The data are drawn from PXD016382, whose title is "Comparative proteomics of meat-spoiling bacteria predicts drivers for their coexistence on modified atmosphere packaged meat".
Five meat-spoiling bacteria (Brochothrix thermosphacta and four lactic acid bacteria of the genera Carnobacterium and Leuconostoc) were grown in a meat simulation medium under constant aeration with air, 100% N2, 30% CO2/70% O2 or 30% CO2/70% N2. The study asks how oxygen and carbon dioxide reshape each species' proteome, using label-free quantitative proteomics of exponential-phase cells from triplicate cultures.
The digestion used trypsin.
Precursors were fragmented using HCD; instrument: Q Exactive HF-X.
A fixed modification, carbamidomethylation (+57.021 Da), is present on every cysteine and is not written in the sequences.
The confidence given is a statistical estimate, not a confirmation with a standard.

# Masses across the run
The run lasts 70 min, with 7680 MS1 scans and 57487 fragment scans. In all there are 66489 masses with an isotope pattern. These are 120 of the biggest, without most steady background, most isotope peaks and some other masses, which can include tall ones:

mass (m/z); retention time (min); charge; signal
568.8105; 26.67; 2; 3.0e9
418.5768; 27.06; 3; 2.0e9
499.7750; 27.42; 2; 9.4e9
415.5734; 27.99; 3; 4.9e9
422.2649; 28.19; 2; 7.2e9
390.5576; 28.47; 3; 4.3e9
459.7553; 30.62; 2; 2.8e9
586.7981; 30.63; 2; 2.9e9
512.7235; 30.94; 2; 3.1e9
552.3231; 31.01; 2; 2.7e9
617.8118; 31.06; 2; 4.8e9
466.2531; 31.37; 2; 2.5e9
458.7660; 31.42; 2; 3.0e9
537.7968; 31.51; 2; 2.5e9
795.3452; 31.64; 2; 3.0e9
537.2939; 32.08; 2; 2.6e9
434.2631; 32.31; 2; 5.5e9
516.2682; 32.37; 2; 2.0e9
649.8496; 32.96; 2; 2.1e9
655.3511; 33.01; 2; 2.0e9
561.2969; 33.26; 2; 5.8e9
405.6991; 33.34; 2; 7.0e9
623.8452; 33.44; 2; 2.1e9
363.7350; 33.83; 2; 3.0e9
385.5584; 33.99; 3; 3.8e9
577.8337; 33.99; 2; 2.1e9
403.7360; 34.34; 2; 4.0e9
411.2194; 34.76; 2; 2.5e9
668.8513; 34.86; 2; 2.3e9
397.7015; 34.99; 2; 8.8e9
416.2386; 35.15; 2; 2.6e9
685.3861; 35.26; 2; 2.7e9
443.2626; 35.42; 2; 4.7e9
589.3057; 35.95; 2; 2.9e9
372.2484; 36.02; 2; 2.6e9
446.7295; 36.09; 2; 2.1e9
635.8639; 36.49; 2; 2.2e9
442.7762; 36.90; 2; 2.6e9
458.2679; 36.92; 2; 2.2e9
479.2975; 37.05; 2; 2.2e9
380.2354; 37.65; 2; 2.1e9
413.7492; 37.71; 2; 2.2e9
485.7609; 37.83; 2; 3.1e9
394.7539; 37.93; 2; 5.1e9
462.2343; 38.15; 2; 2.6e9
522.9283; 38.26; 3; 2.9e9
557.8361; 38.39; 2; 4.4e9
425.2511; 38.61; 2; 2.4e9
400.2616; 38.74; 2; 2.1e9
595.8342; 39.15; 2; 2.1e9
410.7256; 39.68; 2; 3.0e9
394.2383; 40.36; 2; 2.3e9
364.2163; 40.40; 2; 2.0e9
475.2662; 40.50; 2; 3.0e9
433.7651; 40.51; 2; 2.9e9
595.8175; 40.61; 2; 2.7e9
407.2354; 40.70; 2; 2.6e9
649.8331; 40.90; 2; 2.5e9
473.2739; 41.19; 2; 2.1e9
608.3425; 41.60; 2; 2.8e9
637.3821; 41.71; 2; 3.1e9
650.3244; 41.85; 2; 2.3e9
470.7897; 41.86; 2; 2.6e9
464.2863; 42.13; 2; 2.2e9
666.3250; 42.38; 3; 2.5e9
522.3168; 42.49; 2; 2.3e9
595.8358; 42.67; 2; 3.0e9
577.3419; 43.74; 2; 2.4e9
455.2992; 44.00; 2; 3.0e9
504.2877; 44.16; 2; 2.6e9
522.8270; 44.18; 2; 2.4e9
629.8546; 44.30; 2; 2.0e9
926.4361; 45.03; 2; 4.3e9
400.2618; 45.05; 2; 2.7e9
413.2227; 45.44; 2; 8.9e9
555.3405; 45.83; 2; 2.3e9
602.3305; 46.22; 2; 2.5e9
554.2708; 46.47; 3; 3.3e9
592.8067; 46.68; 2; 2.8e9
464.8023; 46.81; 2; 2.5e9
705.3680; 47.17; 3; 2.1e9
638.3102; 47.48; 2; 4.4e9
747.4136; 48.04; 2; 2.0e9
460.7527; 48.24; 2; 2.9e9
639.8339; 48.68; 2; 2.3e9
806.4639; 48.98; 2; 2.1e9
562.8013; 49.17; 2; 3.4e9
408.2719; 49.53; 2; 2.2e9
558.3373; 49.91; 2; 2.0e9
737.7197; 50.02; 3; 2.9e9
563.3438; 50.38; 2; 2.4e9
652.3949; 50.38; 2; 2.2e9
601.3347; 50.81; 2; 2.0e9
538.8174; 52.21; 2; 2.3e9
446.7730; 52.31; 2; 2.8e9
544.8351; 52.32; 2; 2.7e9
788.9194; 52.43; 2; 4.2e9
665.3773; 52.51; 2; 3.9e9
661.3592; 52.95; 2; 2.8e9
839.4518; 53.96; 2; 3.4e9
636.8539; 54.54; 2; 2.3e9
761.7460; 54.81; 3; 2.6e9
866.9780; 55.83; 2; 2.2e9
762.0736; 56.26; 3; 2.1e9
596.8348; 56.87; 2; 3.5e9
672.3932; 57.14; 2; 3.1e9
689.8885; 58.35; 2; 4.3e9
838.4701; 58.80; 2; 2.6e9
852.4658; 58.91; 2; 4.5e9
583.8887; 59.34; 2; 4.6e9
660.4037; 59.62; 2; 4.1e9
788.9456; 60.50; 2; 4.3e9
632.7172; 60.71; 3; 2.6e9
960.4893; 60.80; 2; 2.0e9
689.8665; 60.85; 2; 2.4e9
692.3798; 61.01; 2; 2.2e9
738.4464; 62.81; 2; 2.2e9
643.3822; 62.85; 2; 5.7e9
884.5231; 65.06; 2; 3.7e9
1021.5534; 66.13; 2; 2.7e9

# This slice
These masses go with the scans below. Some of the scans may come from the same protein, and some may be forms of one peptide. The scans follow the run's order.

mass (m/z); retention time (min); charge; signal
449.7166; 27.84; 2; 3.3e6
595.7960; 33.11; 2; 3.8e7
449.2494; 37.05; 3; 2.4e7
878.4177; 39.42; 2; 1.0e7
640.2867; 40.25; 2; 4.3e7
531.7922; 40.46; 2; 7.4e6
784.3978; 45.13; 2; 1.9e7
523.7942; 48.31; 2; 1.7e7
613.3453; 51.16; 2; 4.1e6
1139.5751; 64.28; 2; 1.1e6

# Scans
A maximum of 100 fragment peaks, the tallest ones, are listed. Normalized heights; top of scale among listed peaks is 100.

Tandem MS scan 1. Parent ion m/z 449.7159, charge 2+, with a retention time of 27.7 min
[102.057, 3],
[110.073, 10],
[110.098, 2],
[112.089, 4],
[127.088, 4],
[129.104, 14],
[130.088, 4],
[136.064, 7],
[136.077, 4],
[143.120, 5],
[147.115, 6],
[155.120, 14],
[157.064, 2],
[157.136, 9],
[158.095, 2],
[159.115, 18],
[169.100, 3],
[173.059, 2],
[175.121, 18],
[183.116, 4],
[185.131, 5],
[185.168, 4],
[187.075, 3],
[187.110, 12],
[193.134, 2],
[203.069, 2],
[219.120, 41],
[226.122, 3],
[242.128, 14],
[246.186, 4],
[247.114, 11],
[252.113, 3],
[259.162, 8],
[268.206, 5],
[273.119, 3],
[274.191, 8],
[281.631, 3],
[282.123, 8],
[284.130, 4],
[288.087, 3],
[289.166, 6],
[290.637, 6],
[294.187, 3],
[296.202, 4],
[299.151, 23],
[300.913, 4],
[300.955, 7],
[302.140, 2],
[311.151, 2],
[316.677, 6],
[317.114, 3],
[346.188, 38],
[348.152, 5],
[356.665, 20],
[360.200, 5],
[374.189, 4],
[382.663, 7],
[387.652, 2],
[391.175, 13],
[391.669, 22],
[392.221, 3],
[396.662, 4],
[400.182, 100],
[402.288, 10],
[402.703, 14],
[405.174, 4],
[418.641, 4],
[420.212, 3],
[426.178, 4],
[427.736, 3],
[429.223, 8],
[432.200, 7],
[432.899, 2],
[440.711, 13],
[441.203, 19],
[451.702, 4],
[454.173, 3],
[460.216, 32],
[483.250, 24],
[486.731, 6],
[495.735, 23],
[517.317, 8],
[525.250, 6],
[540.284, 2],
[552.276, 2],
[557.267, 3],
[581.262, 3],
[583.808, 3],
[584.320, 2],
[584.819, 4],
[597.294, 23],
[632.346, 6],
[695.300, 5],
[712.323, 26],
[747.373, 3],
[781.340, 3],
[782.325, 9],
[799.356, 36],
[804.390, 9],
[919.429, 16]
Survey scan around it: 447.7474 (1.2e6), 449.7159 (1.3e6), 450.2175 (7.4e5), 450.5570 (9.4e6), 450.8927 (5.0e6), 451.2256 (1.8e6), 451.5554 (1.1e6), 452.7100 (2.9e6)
Fragment assignments:
immonium Y	136.077
y1-NH3	158.095
y1	175.121
a2	219.120
b2	247.114
y6-H2O++	391.175
precursor-H2O++	440.711
precursor-NH3++	441.203
y6-H2O	781.340
y6-NH3	782.325
y6	799.356
Sequences that fit:
* VM(+15.99)NEYAR: 75%
* another sequence or form: 25%
Source protein: DNA topoisomerase 4 subunit B (parE, A0A1D2L0P2), if the peptide is right

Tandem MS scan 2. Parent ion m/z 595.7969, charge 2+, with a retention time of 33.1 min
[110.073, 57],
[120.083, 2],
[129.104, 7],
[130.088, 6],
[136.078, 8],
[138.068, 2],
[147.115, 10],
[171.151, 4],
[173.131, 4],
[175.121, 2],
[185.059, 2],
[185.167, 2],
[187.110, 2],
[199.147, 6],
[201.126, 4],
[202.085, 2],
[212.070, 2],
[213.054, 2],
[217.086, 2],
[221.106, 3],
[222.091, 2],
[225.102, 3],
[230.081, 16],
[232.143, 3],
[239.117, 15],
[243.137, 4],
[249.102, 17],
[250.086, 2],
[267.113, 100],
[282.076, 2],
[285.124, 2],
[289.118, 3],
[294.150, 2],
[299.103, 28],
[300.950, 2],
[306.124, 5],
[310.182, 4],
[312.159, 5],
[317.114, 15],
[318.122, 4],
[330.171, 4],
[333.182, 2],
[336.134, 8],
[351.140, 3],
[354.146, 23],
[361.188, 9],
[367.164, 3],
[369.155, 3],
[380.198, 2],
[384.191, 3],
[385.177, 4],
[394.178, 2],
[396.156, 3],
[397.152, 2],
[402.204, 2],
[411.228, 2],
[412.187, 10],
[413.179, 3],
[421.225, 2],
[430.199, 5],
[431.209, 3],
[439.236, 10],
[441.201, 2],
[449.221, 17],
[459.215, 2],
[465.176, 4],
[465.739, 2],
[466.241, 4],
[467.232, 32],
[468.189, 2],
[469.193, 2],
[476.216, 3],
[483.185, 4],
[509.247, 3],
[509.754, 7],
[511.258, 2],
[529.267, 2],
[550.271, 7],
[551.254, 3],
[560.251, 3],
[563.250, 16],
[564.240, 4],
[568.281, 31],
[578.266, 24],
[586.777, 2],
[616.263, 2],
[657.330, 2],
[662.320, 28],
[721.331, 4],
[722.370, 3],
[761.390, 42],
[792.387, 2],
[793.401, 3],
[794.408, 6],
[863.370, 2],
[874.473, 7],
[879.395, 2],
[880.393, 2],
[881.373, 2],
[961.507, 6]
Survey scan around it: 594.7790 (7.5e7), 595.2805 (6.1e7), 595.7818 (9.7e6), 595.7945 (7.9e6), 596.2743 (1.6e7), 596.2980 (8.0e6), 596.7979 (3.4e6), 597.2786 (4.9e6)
Fragment assignments:
y1	175.121
a2	202.085
b2-H2O	212.070
b2-NH3	213.054
b2	230.081
y2	232.143
a3	289.118
b3-H2O	299.103
b3	317.114
y3	361.188
a4	402.204
b4-H2O	412.187
b4	430.199
y4	476.216
b5-H2O	511.258
b5	529.267
y5	563.250
y6	662.320
y7	761.390
y8	874.473
y9	961.507
Sequences that fit:
* DNSIVVSDEGR: 99%
Source protein: DNA topoisomerase 4 subunit B (parE, A0A1D2L0P2)

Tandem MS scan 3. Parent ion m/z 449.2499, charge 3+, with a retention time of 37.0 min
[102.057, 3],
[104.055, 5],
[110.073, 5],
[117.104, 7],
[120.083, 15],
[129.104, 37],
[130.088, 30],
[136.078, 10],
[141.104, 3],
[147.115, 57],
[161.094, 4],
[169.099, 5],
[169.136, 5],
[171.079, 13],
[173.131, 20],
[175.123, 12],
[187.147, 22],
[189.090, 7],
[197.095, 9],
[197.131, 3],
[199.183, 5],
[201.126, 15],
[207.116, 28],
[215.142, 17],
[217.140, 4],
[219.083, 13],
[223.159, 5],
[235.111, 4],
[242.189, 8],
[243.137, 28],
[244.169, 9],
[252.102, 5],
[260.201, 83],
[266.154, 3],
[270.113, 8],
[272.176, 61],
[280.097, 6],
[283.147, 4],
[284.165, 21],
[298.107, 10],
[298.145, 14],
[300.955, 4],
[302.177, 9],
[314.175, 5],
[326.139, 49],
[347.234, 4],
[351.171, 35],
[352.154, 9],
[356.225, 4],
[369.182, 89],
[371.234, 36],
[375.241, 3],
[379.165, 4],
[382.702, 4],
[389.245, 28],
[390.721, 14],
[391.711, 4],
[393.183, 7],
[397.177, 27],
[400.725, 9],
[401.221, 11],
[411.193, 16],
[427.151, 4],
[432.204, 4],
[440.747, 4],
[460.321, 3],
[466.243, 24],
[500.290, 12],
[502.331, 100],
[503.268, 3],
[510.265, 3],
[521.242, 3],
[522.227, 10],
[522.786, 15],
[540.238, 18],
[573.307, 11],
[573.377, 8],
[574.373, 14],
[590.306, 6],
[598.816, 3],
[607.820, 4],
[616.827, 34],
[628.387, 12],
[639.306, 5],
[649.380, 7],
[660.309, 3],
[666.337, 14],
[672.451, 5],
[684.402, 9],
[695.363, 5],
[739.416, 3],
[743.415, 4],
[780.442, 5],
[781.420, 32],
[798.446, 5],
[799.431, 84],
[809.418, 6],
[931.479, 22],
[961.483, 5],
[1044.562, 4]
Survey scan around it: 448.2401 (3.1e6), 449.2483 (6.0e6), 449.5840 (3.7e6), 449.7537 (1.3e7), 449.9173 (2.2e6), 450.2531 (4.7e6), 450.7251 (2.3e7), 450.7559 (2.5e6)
Fragment assignments:
immonium E	102.057
immonium M	104.055
a2	173.131
y1	175.123
b2	201.126
y2	272.176
b3-H2O	284.165
b3	302.177
y7++	400.725
y3	401.221
y8++	466.243
y4	500.290
y9++	522.786
y10++	573.307
y11-H2O++	607.820
y11++	616.827
y5	628.387
y6	743.415
y8	931.479
y9	1044.562
Sequences that fit:
* ISTLMGDKVEPR: 99%
Source protein: DNA topoisomerase 4 subunit B (parE, A0A1D2L0P2)

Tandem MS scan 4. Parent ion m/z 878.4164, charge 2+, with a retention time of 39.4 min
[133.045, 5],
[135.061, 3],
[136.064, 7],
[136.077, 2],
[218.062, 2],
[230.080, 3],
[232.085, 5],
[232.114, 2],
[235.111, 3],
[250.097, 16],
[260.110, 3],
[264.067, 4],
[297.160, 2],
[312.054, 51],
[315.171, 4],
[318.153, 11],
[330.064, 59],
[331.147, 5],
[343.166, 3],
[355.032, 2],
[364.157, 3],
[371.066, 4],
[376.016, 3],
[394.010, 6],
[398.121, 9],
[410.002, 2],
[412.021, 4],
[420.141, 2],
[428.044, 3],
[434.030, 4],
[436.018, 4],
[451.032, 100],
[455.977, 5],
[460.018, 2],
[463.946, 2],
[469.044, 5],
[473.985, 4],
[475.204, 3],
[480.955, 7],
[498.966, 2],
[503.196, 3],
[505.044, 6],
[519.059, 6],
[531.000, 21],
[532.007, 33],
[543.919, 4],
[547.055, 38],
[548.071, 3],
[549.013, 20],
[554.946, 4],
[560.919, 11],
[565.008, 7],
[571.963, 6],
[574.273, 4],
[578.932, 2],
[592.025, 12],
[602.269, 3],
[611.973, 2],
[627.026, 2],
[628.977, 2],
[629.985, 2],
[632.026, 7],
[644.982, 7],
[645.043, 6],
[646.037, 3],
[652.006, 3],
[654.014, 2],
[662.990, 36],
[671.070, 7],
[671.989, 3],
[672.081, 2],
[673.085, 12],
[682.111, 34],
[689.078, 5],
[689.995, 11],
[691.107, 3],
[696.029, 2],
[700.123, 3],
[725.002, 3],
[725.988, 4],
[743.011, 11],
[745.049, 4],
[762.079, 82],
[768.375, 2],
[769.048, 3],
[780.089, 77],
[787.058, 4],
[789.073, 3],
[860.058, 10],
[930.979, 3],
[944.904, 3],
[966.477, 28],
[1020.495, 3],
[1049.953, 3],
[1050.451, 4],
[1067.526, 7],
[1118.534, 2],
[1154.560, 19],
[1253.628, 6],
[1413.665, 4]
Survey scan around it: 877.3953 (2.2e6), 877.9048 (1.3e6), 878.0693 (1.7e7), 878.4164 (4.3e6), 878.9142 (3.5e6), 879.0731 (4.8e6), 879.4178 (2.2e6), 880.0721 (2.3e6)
Fragment assignments:
immonium C(cam)	133.045
immonium Y	136.077
b3	230.080
a4	315.171
b4	343.166
a5	475.204
b5	503.196
a6	574.273
b6	602.269
y7	768.375
y9	966.477
y10	1067.526
y11	1154.560
y12	1253.628
y13	1413.665
Sequences that fit:
* GDGLCVSTPTGSTAYNR: 90%
Source protein: NAD kinase (ppnKA, A0A1D2LYB7)

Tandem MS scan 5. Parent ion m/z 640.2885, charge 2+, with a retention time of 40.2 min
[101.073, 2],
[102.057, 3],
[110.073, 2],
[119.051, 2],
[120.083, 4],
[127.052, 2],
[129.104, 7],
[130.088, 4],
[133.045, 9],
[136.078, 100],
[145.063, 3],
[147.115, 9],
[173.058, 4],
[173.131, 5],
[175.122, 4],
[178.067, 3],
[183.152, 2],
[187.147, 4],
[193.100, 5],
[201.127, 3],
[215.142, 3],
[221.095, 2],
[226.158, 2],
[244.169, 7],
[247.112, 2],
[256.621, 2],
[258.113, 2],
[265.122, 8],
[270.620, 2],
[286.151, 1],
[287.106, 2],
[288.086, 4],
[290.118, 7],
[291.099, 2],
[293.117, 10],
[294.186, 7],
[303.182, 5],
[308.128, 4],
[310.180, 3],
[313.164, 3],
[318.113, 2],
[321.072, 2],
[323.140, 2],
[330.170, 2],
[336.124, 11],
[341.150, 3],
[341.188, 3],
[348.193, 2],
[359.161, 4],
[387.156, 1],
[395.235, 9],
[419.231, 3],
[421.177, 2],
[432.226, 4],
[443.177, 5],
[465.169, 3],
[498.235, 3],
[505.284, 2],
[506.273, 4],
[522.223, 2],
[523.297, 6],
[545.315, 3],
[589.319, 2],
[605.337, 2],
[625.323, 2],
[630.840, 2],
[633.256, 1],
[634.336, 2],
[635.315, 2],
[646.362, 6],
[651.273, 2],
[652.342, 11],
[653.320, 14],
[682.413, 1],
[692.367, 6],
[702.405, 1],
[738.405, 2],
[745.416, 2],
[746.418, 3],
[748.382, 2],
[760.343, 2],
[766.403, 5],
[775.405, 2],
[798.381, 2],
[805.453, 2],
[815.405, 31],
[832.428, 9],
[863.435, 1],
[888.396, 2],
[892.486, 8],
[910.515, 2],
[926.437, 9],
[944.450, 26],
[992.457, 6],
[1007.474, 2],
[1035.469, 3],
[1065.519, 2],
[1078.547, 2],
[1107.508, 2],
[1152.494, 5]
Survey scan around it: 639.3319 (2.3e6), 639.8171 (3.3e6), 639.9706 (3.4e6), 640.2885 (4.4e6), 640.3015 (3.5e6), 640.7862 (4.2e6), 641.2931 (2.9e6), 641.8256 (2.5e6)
Fragment assignments:
immonium Q	101.073
immonium E	102.057
immonium F	120.083
y1-H2O	129.104
y1-NH3	130.088
immonium Y	136.078
a2	145.063
y1	147.115
b2	173.058
int GY-CO	193.100
int GY	221.095
int EQ	258.113
int YE-CO	265.122
int YE	293.117
y2	294.186
a3	308.128
b3-H2O	318.113
b3	336.124
int EQT-H2O	341.150
int EQT	359.161
y3	395.235
int YEQ	421.177
b4	465.169
y4-H2O	505.284
y4-NH3	506.273
int YEQT	522.223
y4	523.297
y5-NH3	635.315
y5	652.342
y6-NH3	798.381
y6	815.405
y7-H2O	926.437
y7	944.450
y8	1107.508
Sequences that fit:
* DGYEYEQTFK: 99%
Source protein: DNA topoisomerase 4 subunit B (parE, A0A1D2L0P2)
Looks chimeric with: HGM(+15.99)TPIICCGETLEQR (3+, m/z 639.97): y1 175.122, y2 303.182, y3 432.226, b4 443.177, y4 545.315, y5 646.362, b6 653.320, b7 766.403, y6 775.405, y7 832.428, y8 992.457, y9 1152.494

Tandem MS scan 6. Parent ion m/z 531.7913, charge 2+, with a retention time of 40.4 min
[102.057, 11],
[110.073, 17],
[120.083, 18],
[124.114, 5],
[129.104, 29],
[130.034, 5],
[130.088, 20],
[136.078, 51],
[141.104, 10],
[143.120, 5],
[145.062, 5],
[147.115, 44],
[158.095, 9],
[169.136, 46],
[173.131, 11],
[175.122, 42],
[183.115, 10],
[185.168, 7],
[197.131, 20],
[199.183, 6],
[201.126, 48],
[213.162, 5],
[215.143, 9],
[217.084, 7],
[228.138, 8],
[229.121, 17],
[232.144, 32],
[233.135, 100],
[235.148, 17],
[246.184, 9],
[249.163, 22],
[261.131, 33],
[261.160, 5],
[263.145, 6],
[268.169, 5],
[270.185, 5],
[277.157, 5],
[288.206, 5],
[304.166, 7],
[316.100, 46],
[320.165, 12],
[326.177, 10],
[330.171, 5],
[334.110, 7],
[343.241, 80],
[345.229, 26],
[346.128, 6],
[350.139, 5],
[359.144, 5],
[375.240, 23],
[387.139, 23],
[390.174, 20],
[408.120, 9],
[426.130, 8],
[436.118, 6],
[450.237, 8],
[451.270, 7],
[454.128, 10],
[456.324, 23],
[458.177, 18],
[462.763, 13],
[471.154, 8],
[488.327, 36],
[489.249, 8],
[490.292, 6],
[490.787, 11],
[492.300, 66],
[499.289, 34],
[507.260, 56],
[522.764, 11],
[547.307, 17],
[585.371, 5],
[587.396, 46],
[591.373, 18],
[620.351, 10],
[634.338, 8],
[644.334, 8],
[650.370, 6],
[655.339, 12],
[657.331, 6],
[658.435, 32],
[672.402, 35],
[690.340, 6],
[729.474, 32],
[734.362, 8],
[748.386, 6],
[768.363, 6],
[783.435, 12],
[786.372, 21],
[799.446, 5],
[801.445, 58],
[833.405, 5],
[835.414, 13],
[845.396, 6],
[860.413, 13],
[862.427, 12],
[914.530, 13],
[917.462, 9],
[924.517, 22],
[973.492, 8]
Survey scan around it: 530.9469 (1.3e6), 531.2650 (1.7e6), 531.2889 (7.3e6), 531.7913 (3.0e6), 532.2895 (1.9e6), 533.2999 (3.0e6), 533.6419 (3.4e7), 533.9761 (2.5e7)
Fragment assignments:
a1	102.057
y1-NH3	158.095
y1	175.122
y2	288.206
b3-H2O	316.100
b3	334.110
y3	375.240
b4-H2O	387.139
b5-H2O	458.177
y4	488.327
y5	587.396
y6	658.435
y7	729.474
Sequences that fit:
* EGM(+15.99)AAVISIR: 99%
Source protein: DNA topoisomerase 4 subunit B (parE, A0A1D2L0P2)
Looks chimeric with: M(+15.99)LESELPVK (2+, m/z 531.29): y1 147.115, y2 246.184, b2 261.131, y3 343.241, b3 390.174, y4 456.324, y5 585.371, y6 672.402, y7 801.445, y8 914.530

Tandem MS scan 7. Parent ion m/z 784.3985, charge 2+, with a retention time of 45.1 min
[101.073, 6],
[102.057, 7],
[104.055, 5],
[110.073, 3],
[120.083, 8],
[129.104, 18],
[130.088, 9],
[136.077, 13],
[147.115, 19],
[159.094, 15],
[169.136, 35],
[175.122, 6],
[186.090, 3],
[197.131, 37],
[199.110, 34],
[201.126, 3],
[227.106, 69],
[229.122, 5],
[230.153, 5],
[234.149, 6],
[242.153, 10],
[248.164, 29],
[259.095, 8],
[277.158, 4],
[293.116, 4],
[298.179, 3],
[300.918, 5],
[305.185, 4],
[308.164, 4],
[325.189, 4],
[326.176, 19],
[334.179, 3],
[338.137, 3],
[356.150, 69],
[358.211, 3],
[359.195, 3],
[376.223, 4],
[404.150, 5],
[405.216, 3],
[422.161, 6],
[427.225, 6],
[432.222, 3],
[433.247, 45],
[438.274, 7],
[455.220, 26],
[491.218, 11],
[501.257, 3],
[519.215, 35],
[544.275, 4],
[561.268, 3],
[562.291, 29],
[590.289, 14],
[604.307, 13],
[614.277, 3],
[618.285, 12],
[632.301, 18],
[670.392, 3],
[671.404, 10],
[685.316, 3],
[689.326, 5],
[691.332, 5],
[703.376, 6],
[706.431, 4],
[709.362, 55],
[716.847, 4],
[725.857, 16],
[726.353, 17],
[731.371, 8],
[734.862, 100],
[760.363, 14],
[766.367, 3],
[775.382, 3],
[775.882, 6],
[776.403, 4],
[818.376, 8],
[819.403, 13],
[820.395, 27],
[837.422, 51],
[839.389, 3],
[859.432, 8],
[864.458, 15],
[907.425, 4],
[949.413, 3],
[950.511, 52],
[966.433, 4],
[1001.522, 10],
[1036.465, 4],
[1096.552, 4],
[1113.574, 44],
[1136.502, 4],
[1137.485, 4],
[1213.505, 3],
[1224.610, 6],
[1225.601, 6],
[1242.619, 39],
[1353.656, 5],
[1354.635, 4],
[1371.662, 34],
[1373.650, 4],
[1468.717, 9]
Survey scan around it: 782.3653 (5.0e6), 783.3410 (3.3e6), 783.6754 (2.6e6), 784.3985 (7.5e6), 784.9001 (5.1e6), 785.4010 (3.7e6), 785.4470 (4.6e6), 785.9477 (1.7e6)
Fragment assignments:
immonium Q	101.073
immonium E	102.057
immonium F	120.083
y1-H2O	129.104
y1-NH3	130.088
immonium Y	136.077
y1	147.115
a2	169.136
int GQ	186.090
b2	197.131
int PE-CO	199.110
int PE	227.106
y2-H2O	230.153
int LQ	242.153
y2	248.164
int EE	259.095
int YL	277.158
int EY	293.116
a3	298.179
b3-H2O	308.164
b3	326.176
int PEE-H2O	338.137
int PEE	356.150
y3-H2O	358.211
y3-NH3	359.195
y3	376.223
int EEY-H2O	404.150
int YLQ	405.216
int EEY	422.161
a4	427.225
y4	433.247
b4	455.220
int PEEY	519.215
y5-H2O	544.275
y5	562.291
a5	590.289
b5	618.285
int PEEYL	632.301
a6	703.376
y6	709.362
y12-H2O++	725.857
y12-NH3++	726.353
b6	731.371
y12++	734.862
int PEEYLQ	760.363
precursor-NH3++	775.882
y7-NH3	820.395
y7	837.422
b7	859.432
y8	950.511
y9-NH3	1096.552
y9	1113.574
y10-H2O	1224.610
y10-NH3	1225.601
y10	1242.619
y11-H2O	1353.656
y11-NH3	1354.635
y11	1371.662
y12	1468.717
Sequences that fit:
* VPEEYLQFEGQTK: 99%
Source protein: DNA topoisomerase 4 subunit B (parE, A0A1D2L0P2)

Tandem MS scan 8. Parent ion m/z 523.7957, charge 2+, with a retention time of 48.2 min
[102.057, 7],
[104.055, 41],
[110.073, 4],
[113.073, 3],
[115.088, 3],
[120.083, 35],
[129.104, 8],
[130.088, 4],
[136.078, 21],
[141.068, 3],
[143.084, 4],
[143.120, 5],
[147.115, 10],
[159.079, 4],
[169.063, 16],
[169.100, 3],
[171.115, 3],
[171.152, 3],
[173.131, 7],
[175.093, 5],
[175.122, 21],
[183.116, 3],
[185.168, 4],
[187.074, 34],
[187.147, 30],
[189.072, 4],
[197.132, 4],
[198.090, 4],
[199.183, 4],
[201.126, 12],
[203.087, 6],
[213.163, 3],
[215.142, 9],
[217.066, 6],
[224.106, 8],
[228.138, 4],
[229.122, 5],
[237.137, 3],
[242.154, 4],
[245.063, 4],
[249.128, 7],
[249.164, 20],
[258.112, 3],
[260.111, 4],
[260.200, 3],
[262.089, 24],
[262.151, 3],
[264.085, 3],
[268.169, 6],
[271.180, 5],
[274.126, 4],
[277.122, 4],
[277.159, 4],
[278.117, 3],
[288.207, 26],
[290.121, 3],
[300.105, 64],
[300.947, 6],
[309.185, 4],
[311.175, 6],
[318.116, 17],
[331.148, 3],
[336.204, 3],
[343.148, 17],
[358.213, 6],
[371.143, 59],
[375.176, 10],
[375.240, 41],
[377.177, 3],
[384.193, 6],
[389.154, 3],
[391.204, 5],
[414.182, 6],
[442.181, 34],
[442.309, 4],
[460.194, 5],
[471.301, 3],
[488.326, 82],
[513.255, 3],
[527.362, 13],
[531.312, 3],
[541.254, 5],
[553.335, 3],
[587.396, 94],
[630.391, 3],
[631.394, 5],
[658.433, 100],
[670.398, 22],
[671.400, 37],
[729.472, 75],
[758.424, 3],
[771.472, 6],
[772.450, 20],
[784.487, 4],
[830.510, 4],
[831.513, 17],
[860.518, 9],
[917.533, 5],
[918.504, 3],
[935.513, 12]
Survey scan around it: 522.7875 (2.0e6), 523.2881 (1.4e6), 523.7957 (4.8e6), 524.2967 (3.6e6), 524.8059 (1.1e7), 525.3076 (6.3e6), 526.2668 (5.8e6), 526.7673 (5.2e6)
Against scan 6, this peptide measures about 15.99 Da lighter. The peaks in common include scan 6's y1, y2, y3, y4, y5, y6 and y7. Shifted by that mass: that scan's b3 to 318.116.
Fragment assignments:
a1	102.057
immonium M	104.055
int AA-CO	115.088
int AA	143.084
int AV-CO	143.120
a2	159.079
b2-H2O	169.063
int AV	171.115
int IS-CO	173.131
int MA-CO	175.093
y1	175.122
int IS-H2O	183.116
int VI-CO	185.168
b2	187.074
int GM	189.072
int IS	201.126
int MA	203.087
int VI	213.163
int AAV	242.154
int GMA	260.111
y2-NH3	271.180
int MAA	274.126
y2	288.207
a3	290.121
b3-H2O	300.105
b3	318.116
int GMAA	331.148
y3-NH3	358.213
b4-H2O	371.143
y3	375.240
b4	389.154
b5-H2O	442.181
b5	460.194
y4-NH3	471.301
y4	488.326
b6-H2O	541.254
y5	587.396
y6	658.433
y7	729.472
y8	860.518
y9	917.533
Sequences that fit:
* EGMAAVISIR: 99%
Source protein: DNA topoisomerase 4 subunit B (parE, A0A1D2L0P2)

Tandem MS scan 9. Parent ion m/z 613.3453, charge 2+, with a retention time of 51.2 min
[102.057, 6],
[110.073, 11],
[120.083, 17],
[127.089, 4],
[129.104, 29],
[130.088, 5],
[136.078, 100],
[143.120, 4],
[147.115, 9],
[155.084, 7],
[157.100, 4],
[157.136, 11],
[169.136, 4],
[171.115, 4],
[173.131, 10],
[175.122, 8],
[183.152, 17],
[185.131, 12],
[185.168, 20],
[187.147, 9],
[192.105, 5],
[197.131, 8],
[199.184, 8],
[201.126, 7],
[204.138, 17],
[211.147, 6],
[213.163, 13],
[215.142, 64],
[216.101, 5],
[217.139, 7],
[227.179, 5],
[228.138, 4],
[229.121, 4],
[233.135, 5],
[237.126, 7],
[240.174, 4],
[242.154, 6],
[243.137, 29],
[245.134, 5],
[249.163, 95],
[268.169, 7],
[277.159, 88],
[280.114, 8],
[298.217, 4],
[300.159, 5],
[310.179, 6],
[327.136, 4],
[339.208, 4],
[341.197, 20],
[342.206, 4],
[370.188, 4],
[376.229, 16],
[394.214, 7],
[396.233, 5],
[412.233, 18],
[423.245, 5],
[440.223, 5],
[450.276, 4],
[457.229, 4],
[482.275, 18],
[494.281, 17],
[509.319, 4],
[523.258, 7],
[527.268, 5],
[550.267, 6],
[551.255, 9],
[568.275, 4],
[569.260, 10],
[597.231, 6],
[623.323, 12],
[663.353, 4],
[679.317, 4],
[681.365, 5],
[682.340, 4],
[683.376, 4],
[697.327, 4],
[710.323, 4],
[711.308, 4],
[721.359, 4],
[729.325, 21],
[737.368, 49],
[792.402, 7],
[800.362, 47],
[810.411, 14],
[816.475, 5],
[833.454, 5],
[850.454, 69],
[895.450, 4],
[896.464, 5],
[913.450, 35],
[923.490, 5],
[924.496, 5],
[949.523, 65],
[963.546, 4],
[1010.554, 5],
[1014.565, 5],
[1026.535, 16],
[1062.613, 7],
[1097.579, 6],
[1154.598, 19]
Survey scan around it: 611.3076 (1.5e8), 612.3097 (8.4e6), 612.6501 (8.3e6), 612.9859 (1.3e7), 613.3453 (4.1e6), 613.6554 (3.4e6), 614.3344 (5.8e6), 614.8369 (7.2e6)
Fragment assignments:
immonium E	102.057
immonium F	120.083
immonium Y	136.078
y1	175.122
int LV-CO	185.168
int LV	213.163
int LN	228.138
a2	249.163
b2	277.159
b3	376.229
y3	423.245
y4	494.281
y5	623.323
y6	737.368
y7	850.454
y8	949.523
y9	1062.613
Sequences that fit:
* YLVLNEATFR: 90%
Source protein: NAD kinase (ppnKA, A0A1D2LYB7)

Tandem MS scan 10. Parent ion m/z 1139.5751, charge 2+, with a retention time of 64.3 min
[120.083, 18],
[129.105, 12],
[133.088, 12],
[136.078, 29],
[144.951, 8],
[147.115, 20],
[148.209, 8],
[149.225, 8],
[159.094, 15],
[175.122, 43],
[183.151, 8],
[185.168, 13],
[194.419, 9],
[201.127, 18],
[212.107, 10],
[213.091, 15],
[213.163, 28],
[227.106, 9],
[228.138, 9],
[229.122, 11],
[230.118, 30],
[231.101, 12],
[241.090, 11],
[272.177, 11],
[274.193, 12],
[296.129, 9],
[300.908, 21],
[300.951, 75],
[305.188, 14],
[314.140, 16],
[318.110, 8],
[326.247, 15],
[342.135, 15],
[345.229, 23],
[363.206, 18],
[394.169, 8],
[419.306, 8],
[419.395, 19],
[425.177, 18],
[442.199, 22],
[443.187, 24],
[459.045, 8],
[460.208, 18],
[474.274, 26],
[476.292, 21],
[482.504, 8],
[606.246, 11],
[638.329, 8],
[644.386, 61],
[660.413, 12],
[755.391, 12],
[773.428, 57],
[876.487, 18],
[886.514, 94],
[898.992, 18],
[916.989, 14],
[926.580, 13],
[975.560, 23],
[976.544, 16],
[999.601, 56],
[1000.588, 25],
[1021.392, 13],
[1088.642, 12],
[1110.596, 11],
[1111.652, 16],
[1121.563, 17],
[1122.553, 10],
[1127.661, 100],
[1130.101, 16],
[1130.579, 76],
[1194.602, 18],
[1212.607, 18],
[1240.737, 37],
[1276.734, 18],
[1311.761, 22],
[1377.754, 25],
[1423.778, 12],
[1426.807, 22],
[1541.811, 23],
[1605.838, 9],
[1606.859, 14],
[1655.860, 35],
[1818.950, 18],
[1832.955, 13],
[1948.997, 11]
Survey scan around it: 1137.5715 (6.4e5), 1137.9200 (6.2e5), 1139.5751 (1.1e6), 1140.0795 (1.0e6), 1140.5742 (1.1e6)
Fragment assignments:
immonium Y	136.078
y1	175.122
b2-H2O	212.107
b2-NH3	213.091
b2	230.118
int TE	231.101
y2	274.193
b3-NH3	314.140
y3	345.229
int TEY	394.169
b4-H2O	442.199
b4-NH3	443.187
b4	460.208
y4	474.274
b5-NH3	606.246
y6	644.386
y7	773.428
y8	886.514
y9	999.601
b9-NH3	1021.392
y10	1127.661
precursor-H2O++	1130.579
y11	1240.737
y12	1311.761
y13	1426.807
y15	1655.860
y16	1818.950
Sequences that fit:
* QTTEYNDDAIQILEGLEAVR: 90%
Source protein: DNA topoisomerase 4 subunit B (parE, A0A1D2L0P2)

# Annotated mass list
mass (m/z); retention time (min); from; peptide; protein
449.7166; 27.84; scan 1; VM(+15.99)NEYAR (uncertain); parE, if the peptide is right
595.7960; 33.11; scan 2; DNSIVVSDEGR; parE
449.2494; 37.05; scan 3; ISTLMGDKVEPR; parE
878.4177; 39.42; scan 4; GDGLCVSTPTGSTAYNR; ppnKA
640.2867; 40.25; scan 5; DGYEYEQTFK; parE
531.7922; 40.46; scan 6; EGM(+15.99)AAVISIR; parE
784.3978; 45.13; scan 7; VPEEYLQFEGQTK; parE
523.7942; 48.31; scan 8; EGMAAVISIR; parE
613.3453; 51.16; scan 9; YLVLNEATFR; ppnKA
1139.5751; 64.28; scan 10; QTTEYNDDAIQILEGLEAVR; parE

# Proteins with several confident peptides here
- Scans 2, 3, 5, 6, 7, 8 and 10: 6 peptides of DNA topoisomerase 4 subunit B (parE, A0A1D2L0P2). These scans cover residues 4-23, 68-78, 138-147, 318-340 and 614-625 of its 659 residues. Scan 1 may belong here too.
- Scans 4 and 9: 2 peptides of NAD kinase (ppnKA, A0A1D2LYB7). These scans cover residues 117-126 and 148-164 of its 262 residues.